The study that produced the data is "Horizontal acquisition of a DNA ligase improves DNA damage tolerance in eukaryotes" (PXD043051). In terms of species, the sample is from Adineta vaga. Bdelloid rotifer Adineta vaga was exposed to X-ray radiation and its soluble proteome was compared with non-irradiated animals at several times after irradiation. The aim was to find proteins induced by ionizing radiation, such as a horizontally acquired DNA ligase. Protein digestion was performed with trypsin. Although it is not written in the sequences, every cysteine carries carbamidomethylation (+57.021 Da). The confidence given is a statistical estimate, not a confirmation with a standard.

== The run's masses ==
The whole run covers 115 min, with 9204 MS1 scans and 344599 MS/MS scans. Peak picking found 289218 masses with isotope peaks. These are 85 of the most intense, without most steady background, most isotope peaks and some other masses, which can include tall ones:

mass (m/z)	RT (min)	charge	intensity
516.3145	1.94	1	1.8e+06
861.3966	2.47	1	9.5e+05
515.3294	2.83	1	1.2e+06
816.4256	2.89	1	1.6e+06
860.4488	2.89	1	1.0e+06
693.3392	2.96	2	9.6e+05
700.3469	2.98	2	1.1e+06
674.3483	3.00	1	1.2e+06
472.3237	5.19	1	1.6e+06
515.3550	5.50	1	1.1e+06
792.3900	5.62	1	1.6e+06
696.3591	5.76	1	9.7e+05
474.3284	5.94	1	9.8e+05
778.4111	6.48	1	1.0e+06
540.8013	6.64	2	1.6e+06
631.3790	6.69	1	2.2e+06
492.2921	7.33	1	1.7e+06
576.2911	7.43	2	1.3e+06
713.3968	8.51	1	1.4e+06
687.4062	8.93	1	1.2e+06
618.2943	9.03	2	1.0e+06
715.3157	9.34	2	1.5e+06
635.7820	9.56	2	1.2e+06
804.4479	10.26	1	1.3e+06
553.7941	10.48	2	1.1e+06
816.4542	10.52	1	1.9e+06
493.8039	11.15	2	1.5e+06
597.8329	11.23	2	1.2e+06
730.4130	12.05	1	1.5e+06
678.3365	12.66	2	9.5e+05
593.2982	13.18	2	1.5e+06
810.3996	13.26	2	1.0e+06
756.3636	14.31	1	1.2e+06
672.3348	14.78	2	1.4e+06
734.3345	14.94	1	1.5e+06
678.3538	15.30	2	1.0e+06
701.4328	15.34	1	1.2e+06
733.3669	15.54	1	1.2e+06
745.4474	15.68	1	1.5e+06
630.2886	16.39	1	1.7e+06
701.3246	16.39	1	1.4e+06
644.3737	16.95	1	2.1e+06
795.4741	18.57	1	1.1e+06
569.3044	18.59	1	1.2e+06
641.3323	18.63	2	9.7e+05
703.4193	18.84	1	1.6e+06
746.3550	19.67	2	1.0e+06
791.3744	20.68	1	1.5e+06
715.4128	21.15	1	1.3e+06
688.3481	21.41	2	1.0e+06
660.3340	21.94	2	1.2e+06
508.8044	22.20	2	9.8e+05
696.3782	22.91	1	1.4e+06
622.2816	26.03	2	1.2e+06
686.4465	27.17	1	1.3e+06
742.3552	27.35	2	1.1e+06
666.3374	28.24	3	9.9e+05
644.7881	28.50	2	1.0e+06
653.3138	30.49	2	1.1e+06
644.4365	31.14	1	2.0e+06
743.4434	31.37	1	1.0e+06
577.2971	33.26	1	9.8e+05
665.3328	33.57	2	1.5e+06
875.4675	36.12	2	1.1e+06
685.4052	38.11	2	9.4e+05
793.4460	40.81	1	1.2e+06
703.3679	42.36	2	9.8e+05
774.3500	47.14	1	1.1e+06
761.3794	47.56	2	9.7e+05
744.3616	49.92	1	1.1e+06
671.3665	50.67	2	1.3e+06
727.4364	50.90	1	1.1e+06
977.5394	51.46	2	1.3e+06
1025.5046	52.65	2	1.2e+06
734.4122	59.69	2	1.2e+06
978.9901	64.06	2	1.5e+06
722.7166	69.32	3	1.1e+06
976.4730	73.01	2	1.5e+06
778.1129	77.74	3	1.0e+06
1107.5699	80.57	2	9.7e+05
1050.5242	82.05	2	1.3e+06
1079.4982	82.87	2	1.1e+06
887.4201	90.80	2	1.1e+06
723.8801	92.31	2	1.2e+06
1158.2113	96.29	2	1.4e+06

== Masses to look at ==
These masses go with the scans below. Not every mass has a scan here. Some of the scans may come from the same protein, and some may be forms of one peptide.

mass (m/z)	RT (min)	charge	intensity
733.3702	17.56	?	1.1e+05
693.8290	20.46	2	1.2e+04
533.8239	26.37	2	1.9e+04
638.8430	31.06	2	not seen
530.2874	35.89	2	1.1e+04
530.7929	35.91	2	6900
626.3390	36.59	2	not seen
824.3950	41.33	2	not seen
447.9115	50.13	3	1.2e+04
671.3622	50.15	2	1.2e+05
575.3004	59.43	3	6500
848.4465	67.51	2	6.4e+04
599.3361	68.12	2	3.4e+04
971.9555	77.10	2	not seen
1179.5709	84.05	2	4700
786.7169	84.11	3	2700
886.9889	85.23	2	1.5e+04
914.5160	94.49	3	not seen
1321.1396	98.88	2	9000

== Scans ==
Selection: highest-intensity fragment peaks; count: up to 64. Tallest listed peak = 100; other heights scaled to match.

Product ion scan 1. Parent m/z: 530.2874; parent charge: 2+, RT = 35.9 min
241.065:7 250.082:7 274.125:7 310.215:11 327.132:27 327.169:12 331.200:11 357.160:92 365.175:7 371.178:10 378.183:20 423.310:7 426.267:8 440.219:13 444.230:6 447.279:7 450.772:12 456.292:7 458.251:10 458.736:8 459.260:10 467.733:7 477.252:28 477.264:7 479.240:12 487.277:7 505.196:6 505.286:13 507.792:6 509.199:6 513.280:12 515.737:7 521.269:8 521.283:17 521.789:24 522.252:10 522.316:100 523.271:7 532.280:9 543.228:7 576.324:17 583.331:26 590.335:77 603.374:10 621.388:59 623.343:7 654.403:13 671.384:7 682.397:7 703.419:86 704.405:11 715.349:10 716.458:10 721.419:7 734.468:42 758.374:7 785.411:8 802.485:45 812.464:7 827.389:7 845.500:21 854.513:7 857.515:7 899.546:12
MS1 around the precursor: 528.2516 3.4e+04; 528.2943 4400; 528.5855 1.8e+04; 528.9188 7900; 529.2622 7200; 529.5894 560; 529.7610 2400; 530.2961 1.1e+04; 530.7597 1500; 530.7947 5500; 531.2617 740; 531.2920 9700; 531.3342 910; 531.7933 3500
Explained peaks: 378.18 -> y3, 477.25 -> y4, 590.34 -> y5, 703.42 -> y6, 802.49 -> y7, 899.55 -> y8, 357.16 -> b3, 583.33 -> b5, 682.40 -> b6, 654.40 -> a6, 521.28 -> parent-H2O++, 310.22 -> int. PVI, 444.23 -> int. LVAC
What it could be: {"CPVILVACK": "99%"}
Source protein: Uncharacterized protein (XAT740_LOCUS4392, A0A813UIM2, Adineta ricciae)

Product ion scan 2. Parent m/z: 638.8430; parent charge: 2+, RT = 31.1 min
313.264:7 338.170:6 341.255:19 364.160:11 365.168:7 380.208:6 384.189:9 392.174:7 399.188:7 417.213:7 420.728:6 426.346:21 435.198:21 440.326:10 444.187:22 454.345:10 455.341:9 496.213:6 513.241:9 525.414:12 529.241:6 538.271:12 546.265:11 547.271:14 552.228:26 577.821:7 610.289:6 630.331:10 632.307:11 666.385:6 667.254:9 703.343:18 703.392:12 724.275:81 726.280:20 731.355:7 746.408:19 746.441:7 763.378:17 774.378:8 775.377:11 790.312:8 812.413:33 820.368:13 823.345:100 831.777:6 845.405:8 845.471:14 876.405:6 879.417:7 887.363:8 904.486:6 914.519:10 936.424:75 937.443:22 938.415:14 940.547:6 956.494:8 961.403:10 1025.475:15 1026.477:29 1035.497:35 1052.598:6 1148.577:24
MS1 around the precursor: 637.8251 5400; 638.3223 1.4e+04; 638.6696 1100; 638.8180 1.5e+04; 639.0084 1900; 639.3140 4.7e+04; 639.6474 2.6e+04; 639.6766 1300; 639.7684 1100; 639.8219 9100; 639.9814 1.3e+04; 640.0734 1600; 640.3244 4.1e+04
Explained peaks: 552.23 -> y5, 667.25 -> y6, 724.28 -> y7, 823.35 -> y8, 936.42 -> y9, 1035.50 -> y10, 1148.58 -> y11, 341.26 -> b3, 313.26 -> a3, 630.33 -> parent-NH3++
What it could be: {"KLVIVGDGMCGK": "99%"}
Source protein: Uncharacterized protein (XAT740_LOCUS4392, A0A813UIM2, Adineta ricciae)

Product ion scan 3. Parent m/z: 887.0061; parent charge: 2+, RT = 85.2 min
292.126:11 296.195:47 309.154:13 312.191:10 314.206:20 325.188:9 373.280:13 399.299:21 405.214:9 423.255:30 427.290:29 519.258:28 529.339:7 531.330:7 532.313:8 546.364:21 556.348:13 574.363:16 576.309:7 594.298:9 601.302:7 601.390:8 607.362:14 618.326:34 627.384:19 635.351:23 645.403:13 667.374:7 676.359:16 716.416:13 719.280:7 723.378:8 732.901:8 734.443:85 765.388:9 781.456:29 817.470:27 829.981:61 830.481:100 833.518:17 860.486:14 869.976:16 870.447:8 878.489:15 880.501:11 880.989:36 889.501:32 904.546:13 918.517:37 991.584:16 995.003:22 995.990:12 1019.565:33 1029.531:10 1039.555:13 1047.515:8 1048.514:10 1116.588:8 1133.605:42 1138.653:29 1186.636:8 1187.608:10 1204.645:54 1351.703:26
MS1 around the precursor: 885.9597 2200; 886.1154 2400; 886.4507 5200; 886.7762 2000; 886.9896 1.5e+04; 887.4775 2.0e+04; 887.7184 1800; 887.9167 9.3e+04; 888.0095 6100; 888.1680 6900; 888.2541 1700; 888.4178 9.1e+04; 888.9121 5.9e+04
Explained peaks: 423.26 -> y3, 734.44 -> y6, 833.52 -> y7, 904.55 -> y8, 991.58 -> y9, 1138.65 -> y10, 781.46 -> y14++, 829.98 -> y15++, 309.15 -> b3, 635.35 -> b6, 1039.56 -> b10, 667.37 -> y12-H2O++, 292.13 -> b3-NH3, 405.21 -> b4-NH3, 519.26 -> b5-NH3, 618.33 -> b6-NH3, 765.39 -> b7-NH3, 878.49 -> parent-NH3++, 312.19 -> int. PTI, 325.19 -> int. PIN, 830.48 -> y15++ 13C
What it could be: {"NPPINVFSAVPTIYIK": "99%"}
Source protein: Uncharacterized protein (XAT740_LOCUS41303, A0A815VDK6, Adineta ricciae)

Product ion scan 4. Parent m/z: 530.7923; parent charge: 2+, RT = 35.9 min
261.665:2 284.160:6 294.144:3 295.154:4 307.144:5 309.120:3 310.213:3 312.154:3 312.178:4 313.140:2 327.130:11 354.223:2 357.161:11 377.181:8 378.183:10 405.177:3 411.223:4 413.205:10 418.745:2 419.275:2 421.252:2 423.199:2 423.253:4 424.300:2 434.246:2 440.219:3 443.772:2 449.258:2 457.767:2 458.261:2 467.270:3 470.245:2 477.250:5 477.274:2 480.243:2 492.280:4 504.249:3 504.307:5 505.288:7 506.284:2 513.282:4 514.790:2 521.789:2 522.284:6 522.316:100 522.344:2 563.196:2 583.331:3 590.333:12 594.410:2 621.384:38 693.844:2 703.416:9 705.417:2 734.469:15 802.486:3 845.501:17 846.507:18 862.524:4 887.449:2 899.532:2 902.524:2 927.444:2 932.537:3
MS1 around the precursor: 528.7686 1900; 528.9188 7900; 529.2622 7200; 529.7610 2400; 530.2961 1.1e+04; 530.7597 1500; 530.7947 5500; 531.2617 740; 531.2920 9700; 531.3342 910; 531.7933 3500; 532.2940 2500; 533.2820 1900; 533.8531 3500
Explained peaks: 307.14 -> y2, 378.18 -> y3, 477.25 -> y4, 590.33 -> y5, 703.42 -> y6, 802.49 -> y7, 899.53 -> y8, 357.16 -> b3, 470.25 -> b4, 583.33 -> b5
What it could be: {"CPVILVACK as its M+1 isotope": "99%"}
Source protein: Uncharacterized protein (XAT740_LOCUS4392, A0A813UIM2, Adineta ricciae)

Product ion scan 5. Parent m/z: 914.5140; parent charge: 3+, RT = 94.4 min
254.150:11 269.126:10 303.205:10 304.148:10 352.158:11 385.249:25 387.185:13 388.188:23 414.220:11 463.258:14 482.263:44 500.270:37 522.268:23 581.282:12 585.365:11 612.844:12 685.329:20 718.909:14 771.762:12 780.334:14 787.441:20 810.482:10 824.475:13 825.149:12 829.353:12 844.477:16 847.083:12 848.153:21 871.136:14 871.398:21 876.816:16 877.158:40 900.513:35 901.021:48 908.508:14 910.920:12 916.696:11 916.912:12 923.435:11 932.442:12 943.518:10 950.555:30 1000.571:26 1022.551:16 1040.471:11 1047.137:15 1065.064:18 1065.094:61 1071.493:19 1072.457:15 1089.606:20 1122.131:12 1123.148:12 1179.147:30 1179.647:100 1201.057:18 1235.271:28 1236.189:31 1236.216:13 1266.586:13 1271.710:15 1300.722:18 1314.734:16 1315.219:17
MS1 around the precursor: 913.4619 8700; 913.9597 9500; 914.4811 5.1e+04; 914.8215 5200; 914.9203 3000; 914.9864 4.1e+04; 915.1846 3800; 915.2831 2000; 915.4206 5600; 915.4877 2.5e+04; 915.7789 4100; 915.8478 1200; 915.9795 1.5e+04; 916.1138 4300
Explained peaks: -
What it could be: no peptide assigned

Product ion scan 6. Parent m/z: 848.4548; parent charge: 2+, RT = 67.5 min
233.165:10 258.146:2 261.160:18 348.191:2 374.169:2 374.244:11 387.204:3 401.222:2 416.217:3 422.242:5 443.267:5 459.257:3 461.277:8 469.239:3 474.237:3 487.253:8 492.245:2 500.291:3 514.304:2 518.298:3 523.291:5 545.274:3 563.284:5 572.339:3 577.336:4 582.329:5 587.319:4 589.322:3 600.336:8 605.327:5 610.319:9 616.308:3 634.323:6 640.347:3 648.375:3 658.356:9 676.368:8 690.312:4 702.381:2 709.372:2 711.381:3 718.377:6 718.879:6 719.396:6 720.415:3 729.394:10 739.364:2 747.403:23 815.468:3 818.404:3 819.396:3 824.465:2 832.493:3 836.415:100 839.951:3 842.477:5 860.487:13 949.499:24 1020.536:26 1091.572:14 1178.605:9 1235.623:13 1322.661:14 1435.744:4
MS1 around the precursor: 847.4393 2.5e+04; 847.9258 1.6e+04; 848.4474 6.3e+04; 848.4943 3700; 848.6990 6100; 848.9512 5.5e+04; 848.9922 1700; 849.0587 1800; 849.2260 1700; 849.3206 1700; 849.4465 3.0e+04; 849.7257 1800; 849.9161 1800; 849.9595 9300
Explained peaks: 422.24 -> y3, 523.29 -> y4, 610.32 -> y5, 739.36 -> y6, 836.42 -> y7, 949.50 -> y8, 1020.54 -> y9, 1091.57 -> y10, 1178.61 -> y11, 1235.62 -> y12, 1322.66 -> y13, 1435.74 -> y14, 718.38 -> y14++, 261.16 -> b2, 374.24 -> b3, 461.28 -> b4, 518.30 -> b5, 605.33 -> b6, 676.37 -> b7, 747.40 -> b8, 860.49 -> b9, 258.15 -> y2-NH3, 818.40 -> y7-H2O, 819.40 -> y7-NH3, 709.37 -> y14-H2O++, 443.27 -> b4-H2O, 500.29 -> b5-H2O, 587.32 -> b6-H2O, 658.36 -> b7-H2O, 729.39 -> b8-H2O, 842.48 -> b9-H2O, 233.17 -> a2, 577.34 -> a6, 648.38 -> a7, 832.49 -> a9, 348.19 -> int. FLS, 690.31 -> int. PESTFQ, 718.88 -> y14++ 13C
What it could be: {"LFLSGSAALPESTFQK": "99%"}
Source protein: Uncharacterized protein (XAT740_LOCUS41303, A0A815VDK6, Adineta ricciae)

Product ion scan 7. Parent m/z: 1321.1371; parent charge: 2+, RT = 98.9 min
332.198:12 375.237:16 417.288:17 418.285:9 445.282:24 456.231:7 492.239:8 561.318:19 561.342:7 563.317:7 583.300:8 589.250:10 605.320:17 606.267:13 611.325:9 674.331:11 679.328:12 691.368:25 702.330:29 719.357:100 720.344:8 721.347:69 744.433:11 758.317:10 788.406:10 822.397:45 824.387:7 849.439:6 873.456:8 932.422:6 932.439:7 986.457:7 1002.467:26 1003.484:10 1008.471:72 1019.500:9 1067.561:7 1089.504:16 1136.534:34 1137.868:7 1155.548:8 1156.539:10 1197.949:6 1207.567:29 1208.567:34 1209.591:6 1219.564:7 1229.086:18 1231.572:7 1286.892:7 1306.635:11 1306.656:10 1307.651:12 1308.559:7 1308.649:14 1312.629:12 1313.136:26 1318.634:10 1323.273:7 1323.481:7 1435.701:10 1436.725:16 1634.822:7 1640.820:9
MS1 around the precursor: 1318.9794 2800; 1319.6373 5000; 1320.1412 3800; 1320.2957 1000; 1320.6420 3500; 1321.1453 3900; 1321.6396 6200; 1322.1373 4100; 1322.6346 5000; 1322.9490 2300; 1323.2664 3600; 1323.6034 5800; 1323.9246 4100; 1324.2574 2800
Explained peaks: 375.24 -> y3, 561.32 -> y4, 721.35 -> y5, 822.40 -> y6, 1008.47 -> y7, 1136.53 -> y8, 1207.57 -> y9, 1306.64 -> y10, 1155.55 -> y19++, 1229.09 -> y20++, 332.20 -> b3, 445.28 -> b4, 605.32 -> b5, 719.36 -> b6, 1002.47 -> b9, 1089.50 -> b10, 702.33 -> b6-NH3, 1219.56 -> b11-NH3, 1318.63 -> b12-NH3, 417.29 -> a4, 1312.63 -> parent-NH3++, 1208.57 -> y9 13C, 1313.14 -> parent-NH3++ 13C
What it could be: {"IAFLCNPDASFVVAQWTCWLSR": "99%"}
Source protein: Uncharacterized protein (XAT740_LOCUS41303, A0A815VDK6, Adineta ricciae)

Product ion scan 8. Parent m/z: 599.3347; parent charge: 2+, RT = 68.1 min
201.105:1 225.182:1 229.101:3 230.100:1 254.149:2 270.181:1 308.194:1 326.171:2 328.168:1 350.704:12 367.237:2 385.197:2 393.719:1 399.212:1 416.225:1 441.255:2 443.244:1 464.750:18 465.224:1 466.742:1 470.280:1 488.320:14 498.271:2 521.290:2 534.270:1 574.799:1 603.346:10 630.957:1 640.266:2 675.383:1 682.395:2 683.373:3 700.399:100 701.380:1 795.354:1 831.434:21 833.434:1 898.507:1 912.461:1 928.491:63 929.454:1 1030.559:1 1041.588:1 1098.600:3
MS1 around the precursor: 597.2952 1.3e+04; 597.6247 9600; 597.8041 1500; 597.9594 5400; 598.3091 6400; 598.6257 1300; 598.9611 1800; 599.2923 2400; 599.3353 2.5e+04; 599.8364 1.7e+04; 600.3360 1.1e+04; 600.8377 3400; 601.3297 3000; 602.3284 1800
Explained peaks: 488.32 -> y4, 603.35 -> y5, 700.40 -> y6, 350.70 -> y6++, 831.43 -> y7, 416.23 -> y7++, 928.49 -> y8, 464.75 -> y8++, 1041.59 -> y9, 521.29 -> y9++, 1098.60 -> y10, 270.18 -> b3, 367.24 -> b4, 498.27 -> b5, 682.40 -> y6-H2O, 683.37 -> y6-NH3, 470.28 -> a5, 201.11 -> int. PM-CO, 229.10 -> int. PM, 326.17 -> int. PDL
What it could be: {"VGLPMPDLTVR": "99%"}
Source protein: Uncharacterized protein (XAT740_LOCUS41303, A0A815VDK6, Adineta ricciae)

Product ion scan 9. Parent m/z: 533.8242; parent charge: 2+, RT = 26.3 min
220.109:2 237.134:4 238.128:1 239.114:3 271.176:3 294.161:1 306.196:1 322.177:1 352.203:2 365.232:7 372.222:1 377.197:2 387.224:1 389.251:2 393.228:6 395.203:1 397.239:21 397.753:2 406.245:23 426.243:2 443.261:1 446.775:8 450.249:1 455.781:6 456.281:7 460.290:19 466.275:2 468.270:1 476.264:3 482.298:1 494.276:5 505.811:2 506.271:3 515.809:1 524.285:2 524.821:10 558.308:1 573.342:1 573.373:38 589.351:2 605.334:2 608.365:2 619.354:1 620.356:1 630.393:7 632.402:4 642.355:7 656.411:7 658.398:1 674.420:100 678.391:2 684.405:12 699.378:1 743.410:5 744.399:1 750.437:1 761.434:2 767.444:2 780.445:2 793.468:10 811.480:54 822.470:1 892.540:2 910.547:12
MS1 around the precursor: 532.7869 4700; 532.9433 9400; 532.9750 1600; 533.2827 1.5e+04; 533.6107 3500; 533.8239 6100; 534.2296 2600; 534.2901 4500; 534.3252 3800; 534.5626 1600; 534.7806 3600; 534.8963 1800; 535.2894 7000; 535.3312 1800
Explained peaks: 389.25 -> y3, 460.29 -> y4, 573.37 -> y5, 674.42 -> y6, 811.48 -> y7, 406.25 -> y7++, 910.55 -> y8, 455.78 -> y8++, 393.23 -> b4, 494.28 -> b5, 678.39 -> b7, 892.54 -> b9, 446.78 -> b9++, 271.18 -> y2-NH3, 372.22 -> y3-NH3, 443.26 -> y4-NH3, 656.41 -> y6-H2O, 793.47 -> y7-H2O, 397.24 -> y7-H2O++, 476.26 -> b5-H2O, 589.35 -> b6-H2O, 761.43 -> b8-H2O, 365.23 -> a4, 524.82 -> parent-H2O++, 237.13 -> int. VH, 239.11 -> int. HT, 352.20 -> int. HTI, 387.22 -> int. TIAT
What it could be: {"GVVHTIATLR": "99%"}
Source protein: Uncharacterized protein (XAT740_LOCUS41303, A0A815VDK6, Adineta ricciae)

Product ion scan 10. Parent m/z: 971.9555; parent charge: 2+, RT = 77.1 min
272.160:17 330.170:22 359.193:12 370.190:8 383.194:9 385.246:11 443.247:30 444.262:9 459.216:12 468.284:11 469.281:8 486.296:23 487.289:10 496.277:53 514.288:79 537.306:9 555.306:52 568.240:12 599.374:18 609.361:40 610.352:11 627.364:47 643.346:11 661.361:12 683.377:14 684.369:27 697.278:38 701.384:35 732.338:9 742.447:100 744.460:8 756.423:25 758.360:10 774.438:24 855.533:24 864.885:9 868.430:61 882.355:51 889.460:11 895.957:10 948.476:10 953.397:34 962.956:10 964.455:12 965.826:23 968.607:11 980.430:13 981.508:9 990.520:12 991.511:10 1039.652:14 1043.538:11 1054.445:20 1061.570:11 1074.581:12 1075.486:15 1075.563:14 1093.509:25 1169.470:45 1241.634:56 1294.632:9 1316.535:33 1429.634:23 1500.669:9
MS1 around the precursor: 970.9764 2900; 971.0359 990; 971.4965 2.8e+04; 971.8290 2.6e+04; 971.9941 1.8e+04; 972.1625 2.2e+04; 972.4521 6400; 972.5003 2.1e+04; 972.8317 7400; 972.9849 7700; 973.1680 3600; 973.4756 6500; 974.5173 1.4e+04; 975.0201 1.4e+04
Explained peaks: 568.24 -> y4, 697.28 -> y5, 882.36 -> y7, 953.40 -> y8, 1054.45 -> y9, 1169.47 -> y10, 1316.54 -> y11, 1429.63 -> y12, 1500.67 -> y13, 864.89 -> y15++, 330.17 -> b3, 443.25 -> b4, 514.29 -> b5, 627.36 -> b6, 774.44 -> b7, 889.46 -> b8, 990.52 -> b9, 1061.57 -> b10, 496.28 -> b5-H2O, 609.36 -> b6-H2O, 756.42 -> b7-H2O, 1043.54 -> b10-H2O, 599.37 -> a6, 962.96 -> parent-H2O++
What it could be: {"TIDLALFDTAGQEDYDR": "99%"}
Source protein: Uncharacterized protein (XAT740_LOCUS4392, A0A813UIM2, Adineta ricciae)
Probable co-eluting peptide: SALITSQPYLPTDPWPR (2+), giving 272.16 -> b3, 385.25 -> b4, 486.30 -> b5, 555.31 -> y4, 701.38 -> b7, 868.43 -> y7, 1074.58 -> b10, 1241.63 -> y10

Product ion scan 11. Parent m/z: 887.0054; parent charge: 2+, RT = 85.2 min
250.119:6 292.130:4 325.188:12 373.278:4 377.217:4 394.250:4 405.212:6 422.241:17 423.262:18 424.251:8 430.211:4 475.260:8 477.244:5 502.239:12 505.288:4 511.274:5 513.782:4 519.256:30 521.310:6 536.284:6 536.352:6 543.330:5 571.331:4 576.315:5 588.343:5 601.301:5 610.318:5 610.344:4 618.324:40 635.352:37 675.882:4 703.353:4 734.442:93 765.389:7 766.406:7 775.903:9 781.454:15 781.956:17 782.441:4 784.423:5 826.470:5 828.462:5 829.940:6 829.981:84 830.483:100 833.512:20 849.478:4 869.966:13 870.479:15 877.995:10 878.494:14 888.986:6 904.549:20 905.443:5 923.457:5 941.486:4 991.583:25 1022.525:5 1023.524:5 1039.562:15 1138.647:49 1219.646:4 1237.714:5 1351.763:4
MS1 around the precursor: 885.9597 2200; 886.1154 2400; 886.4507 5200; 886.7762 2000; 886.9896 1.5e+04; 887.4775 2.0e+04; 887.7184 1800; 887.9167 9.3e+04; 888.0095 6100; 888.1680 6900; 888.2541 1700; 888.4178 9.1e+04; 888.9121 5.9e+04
The same precursor as scan 3 and at about the same time. Recurring here: scan 3's y3, y6, y7, y8, y9, y10, y14++ and y15++.
Explained peaks: 423.26 -> y3, 536.35 -> y4, 734.44 -> y6, 833.51 -> y7, 904.55 -> y8, 991.58 -> y9, 1138.65 -> y10, 1237.71 -> y11, 1351.76 -> y12, 781.45 -> y14++, 829.98 -> y15++, 422.24 -> b4, 536.28 -> b5, 635.35 -> b6, 1039.56 -> b10, 292.13 -> b3-NH3, 405.21 -> b4-NH3, 519.26 -> b5-NH3, 618.32 -> b6-NH3, 765.39 -> b7-NH3, 923.46 -> b9-NH3, 1022.53 -> b10-NH3, 1219.65 -> b12-H2O, 878.00 -> parent-H2O++, 878.49 -> parent-NH3++, 325.19 -> int. PIN, 521.31 -> int. PPINV, 588.34 -> int. PTIYI, 781.96 -> y14++ 13C, 830.48 -> y15++ 13C, 1023.52 -> b10-NH3 13C
What it could be: {"NPPINVFSAVPTIYIK": "99%"}
Source protein: Uncharacterized protein (XAT740_LOCUS41303, A0A815VDK6, Adineta ricciae)

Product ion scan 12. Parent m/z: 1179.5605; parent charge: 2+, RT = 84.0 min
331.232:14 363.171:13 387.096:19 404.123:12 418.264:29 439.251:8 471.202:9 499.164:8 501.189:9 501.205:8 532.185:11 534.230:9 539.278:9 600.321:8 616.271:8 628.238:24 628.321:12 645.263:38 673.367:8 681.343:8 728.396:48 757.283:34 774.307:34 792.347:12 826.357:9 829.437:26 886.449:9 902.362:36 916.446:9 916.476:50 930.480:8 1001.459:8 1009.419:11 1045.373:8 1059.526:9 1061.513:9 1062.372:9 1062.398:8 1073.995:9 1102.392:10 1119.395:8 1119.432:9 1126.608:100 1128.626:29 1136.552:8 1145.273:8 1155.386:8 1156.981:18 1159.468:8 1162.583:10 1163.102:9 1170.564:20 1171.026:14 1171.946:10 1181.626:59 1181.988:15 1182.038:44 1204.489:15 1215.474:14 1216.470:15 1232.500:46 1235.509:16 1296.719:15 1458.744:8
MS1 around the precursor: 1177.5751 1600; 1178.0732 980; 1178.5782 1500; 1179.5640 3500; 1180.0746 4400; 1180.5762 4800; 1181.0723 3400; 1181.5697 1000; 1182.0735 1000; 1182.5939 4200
Explained peaks: 331.23 -> y3, 418.26 -> y4, 728.40 -> y6, 829.44 -> y7, 916.48 -> y8, 1126.61 -> y10, 1296.72 -> y12, 404.12 -> b3, 645.26 -> b5, 774.31 -> b6, 902.36 -> b7, 1062.40 -> b8, 1232.50 -> b10, 387.10 -> b3-NH3, 628.24 -> b5-NH3, 757.28 -> b6-NH3, 1045.37 -> b8-NH3, 1102.39 -> b9-NH3, 1215.47 -> b10-NH3, 1170.56 -> parent-H2O++, 1216.47 -> b10-NH3 13C
What it could be: {"QDCLQEQCGLPISTYFSALK": "99%"}
Source protein: Probable glycerol kinase (XAT740_LOCUS10745, A0A814D8P3, Adineta ricciae)

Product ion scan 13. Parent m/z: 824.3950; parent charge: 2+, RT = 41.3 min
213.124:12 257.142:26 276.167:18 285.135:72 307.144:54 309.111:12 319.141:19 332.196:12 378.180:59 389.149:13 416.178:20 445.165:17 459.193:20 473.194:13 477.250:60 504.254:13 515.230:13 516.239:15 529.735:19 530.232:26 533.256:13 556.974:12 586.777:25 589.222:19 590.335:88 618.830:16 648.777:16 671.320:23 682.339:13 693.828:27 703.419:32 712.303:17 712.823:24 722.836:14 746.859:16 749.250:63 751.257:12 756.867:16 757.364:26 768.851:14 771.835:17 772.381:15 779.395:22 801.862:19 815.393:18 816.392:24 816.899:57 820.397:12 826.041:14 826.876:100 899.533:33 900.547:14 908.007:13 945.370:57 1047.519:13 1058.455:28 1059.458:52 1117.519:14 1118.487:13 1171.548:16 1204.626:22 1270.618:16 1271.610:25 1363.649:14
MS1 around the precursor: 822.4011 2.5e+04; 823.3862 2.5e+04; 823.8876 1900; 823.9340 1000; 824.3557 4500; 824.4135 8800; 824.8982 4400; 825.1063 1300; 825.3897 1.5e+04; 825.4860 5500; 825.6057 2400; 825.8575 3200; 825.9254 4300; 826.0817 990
Relative to scan 1, this peptide measures about 588.22 Da heavier. Recurring here: that scan's y3, y4, y5, y6 and y8. Shifted by that mass: that scan's b3 to 945.37 (b8 here), b5 to 1171.55 (b10 here), b6 to 1270.62 (b11 here).
Explained peaks: 307.14 -> y2, 378.18 -> y3, 477.25 -> y4, 590.34 -> y5, 703.42 -> y6, 899.53 -> y8, 1363.65 -> y12, 682.34 -> y12++, 285.14 -> b2, 445.17 -> b3, 589.22 -> b5, 749.25 -> b6, 945.37 -> b8, 473.19 -> b8++, 1058.46 -> b9, 529.74 -> b9++, 1171.55 -> b10, 1270.62 -> b11, 671.32 -> b12++, 746.86 -> y13-H2O++, 257.14 -> a2, 815.39 -> parent-H2O++, 1271.61 -> b11 13C
What it could be: {"HFCGSCPVILVACK": "99%"}
Source protein: Uncharacterized protein (XAT740_LOCUS4392, A0A813UIM2, Adineta ricciae)

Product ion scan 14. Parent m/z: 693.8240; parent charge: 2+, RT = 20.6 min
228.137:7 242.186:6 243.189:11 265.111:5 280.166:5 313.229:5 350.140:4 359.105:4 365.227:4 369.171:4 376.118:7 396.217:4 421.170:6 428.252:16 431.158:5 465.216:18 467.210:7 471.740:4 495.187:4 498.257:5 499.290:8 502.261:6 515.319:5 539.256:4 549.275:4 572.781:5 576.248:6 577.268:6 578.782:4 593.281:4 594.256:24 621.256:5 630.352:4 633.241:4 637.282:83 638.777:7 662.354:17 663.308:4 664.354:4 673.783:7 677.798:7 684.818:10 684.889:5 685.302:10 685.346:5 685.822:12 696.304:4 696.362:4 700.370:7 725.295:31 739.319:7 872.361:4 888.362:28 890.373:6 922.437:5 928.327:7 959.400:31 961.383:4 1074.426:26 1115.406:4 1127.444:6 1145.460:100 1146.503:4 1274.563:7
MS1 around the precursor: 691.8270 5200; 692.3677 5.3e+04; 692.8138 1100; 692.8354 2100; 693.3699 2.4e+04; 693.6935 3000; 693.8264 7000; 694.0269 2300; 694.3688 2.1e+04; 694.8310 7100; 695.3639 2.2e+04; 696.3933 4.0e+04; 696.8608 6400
Explained peaks: 465.22 -> y4, 594.26 -> y5, 725.30 -> y6, 888.36 -> y7, 959.40 -> y8, 1074.43 -> y9, 1145.46 -> y10, 637.28 -> y11++, 242.19 -> b2, 313.23 -> b3, 428.25 -> b4, 499.29 -> b5, 662.35 -> b6, 922.44 -> b8, 576.25 -> y5-H2O, 1127.44 -> y10-H2O, 684.82 -> parent-H2O++, 421.17 -> int. ADAY
What it could be: {"IKADAYMECSAK": "99%"}
Source protein: Uncharacterized protein (XAT740_LOCUS4392, A0A813UIM2, Adineta ricciae)

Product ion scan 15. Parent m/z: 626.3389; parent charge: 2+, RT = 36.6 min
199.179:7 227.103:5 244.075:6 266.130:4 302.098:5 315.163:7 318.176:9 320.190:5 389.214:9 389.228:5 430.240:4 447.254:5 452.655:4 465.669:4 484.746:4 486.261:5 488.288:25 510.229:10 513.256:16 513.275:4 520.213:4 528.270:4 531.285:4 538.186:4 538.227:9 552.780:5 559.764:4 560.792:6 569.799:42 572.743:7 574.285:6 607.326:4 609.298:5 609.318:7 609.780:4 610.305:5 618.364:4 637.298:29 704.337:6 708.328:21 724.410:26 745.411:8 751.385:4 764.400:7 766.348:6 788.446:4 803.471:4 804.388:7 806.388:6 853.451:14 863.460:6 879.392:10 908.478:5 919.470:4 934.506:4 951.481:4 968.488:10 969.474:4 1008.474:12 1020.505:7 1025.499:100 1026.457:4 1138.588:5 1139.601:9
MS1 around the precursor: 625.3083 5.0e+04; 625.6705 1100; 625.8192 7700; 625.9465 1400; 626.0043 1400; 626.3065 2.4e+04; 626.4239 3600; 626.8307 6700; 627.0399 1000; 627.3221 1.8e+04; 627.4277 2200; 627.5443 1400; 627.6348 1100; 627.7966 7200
Explained peaks: -
What it could be: no peptide assigned

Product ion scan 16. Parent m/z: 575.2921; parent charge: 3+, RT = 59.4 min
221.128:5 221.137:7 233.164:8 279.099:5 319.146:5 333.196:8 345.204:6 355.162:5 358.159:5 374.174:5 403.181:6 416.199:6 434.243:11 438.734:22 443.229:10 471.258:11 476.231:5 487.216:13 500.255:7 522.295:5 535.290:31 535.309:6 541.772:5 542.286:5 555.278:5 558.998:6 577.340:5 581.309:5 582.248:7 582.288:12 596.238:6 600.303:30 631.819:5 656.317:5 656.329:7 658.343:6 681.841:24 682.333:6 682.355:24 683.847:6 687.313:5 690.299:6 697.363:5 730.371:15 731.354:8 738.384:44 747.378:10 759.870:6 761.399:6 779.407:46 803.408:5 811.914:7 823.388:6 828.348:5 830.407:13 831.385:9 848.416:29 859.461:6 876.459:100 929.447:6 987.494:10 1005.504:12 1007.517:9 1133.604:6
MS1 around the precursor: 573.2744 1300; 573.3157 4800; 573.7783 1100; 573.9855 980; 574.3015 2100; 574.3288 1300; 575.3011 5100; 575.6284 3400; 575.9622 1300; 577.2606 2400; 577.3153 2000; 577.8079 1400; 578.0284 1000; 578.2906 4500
Explained peaks: 333.20 -> y2, 434.24 -> y3, 535.29 -> y4, 682.36 -> y5, 779.41 -> y6, 876.46 -> y7, 438.73 -> y7++, 1005.50 -> y8, 761.40 -> y6-H2O, 987.49 -> y8-H2O, 221.13 -> a2, 355.16 -> int. QEP, 443.23 -> int. PPFT
What it could be: {"TFLNDQEPPFTTWK": "90%"}
Source protein: Nocturnin (EDS130_LOCUS10526, A0A814ANE1, Adineta ricciae)

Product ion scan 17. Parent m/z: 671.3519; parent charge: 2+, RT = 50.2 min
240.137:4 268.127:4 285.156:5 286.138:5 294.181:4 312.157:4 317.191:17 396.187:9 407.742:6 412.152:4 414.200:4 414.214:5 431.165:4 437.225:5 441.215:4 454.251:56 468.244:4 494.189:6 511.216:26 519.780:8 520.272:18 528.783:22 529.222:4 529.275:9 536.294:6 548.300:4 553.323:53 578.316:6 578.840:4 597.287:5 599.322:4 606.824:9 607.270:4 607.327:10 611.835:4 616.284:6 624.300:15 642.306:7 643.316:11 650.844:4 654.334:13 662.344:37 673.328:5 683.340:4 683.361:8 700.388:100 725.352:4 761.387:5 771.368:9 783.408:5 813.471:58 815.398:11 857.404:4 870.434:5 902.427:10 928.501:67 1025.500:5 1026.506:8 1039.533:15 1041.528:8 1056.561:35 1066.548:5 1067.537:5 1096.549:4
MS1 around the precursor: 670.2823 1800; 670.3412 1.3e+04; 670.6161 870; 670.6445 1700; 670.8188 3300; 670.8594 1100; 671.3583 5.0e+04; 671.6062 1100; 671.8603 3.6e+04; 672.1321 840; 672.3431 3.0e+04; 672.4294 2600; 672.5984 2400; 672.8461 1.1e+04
Explained peaks: 317.19 -> y3, 454.25 -> y4, 553.32 -> y5, 700.39 -> y6, 813.47 -> y7, 928.50 -> y8, 1056.56 -> y9, 528.78 -> y9++, 578.32 -> y10++, 606.82 -> y11++, 286.14 -> b3, 414.20 -> b4, 529.22 -> b5, 642.31 -> b6, 1025.50 -> b9, 1096.55 -> b10, 437.23 -> y4-NH3, 536.29 -> y5-NH3, 683.36 -> y6-NH3, 1039.53 -> y9-NH3, 519.78 -> y9-H2O++, 520.27 -> y9-NH3++, 268.13 -> b3-H2O, 396.19 -> b4-H2O, 511.22 -> b5-H2O, 624.30 -> b6-H2O, 771.37 -> b7-H2O, 870.43 -> b8-H2O, 662.34 -> parent-H2O++, 285.16 -> int. GVQ, 607.33 -> y11++ 13C
What it could be: {"EGVQDLFVHAAR": "99%"}
Source protein: a variant or close relative of Uncharacterized protein (XAT740_LOCUS4392, A0A813UIM2, Adineta ricciae)

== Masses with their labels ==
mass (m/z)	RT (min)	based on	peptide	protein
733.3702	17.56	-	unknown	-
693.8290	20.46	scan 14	IKADAYMECSAK	Uncharacterized protein (A0A813UIM2)
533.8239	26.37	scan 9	GVVHTIATLR	Uncharacterized protein (A0A815VDK6)
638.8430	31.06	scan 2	KLVIVGDGMCGK	Uncharacterized protein (A0A813UIM2)
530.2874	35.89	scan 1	CPVILVACK	Uncharacterized protein (A0A813UIM2)
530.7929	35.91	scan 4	CPVILVACK as its M+1 isotope	Uncharacterized protein (A0A813UIM2)
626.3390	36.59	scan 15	unknown	-
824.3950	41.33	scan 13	HFCGSCPVILVACK	Uncharacterized protein (A0A813UIM2)
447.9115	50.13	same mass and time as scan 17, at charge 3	EGVQDLFVHAAR	a variant or close relative of Uncharacterized protein (A0A813UIM2)
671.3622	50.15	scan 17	EGVQDLFVHAAR	a variant or close relative of Uncharacterized protein (A0A813UIM2)
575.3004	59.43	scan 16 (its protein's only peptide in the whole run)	TFLNDQEPPFTTWK	Nocturnin (A0A814ANE1) (rests on one peptide)
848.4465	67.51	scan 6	LFLSGSAALPESTFQK	Uncharacterized protein (A0A815VDK6)
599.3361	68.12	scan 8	VGLPMPDLTVR	Uncharacterized protein (A0A815VDK6)
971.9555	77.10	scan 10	TIDLALFDTAGQEDYDR	Uncharacterized protein (A0A813UIM2)
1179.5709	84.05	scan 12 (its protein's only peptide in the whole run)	QDCLQEQCGLPISTYFSALK	Probable glycerol kinase (A0A814D8P3) (rests on one peptide)
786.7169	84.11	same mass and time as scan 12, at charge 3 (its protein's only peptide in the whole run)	QDCLQEQCGLPISTYFSALK	Probable glycerol kinase (A0A814D8P3) (rests on one peptide)
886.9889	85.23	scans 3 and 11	NPPINVFSAVPTIYIK	Uncharacterized protein (A0A815VDK6)
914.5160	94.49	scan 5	unknown	-
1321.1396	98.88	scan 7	IAFLCNPDASFVVAQWTCWLSR	Uncharacterized protein (A0A815VDK6)

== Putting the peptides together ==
- Scans 1, 2, 4, 10, 13, 14 and 17: 6 peptides of Uncharacterized protein (XAT740_LOCUS4392, A0A813UIM2, Adineta ricciae) or of its close relatives.
- Scans 3, 6, 7, 8, 9 and 11: 5 peptides of Uncharacterized protein (XAT740_LOCUS41303, A0A815VDK6, Adineta ricciae). These scans cover residues 74-95, 192-201, 265-280, 304-319 and 354-364 of its 562 residues.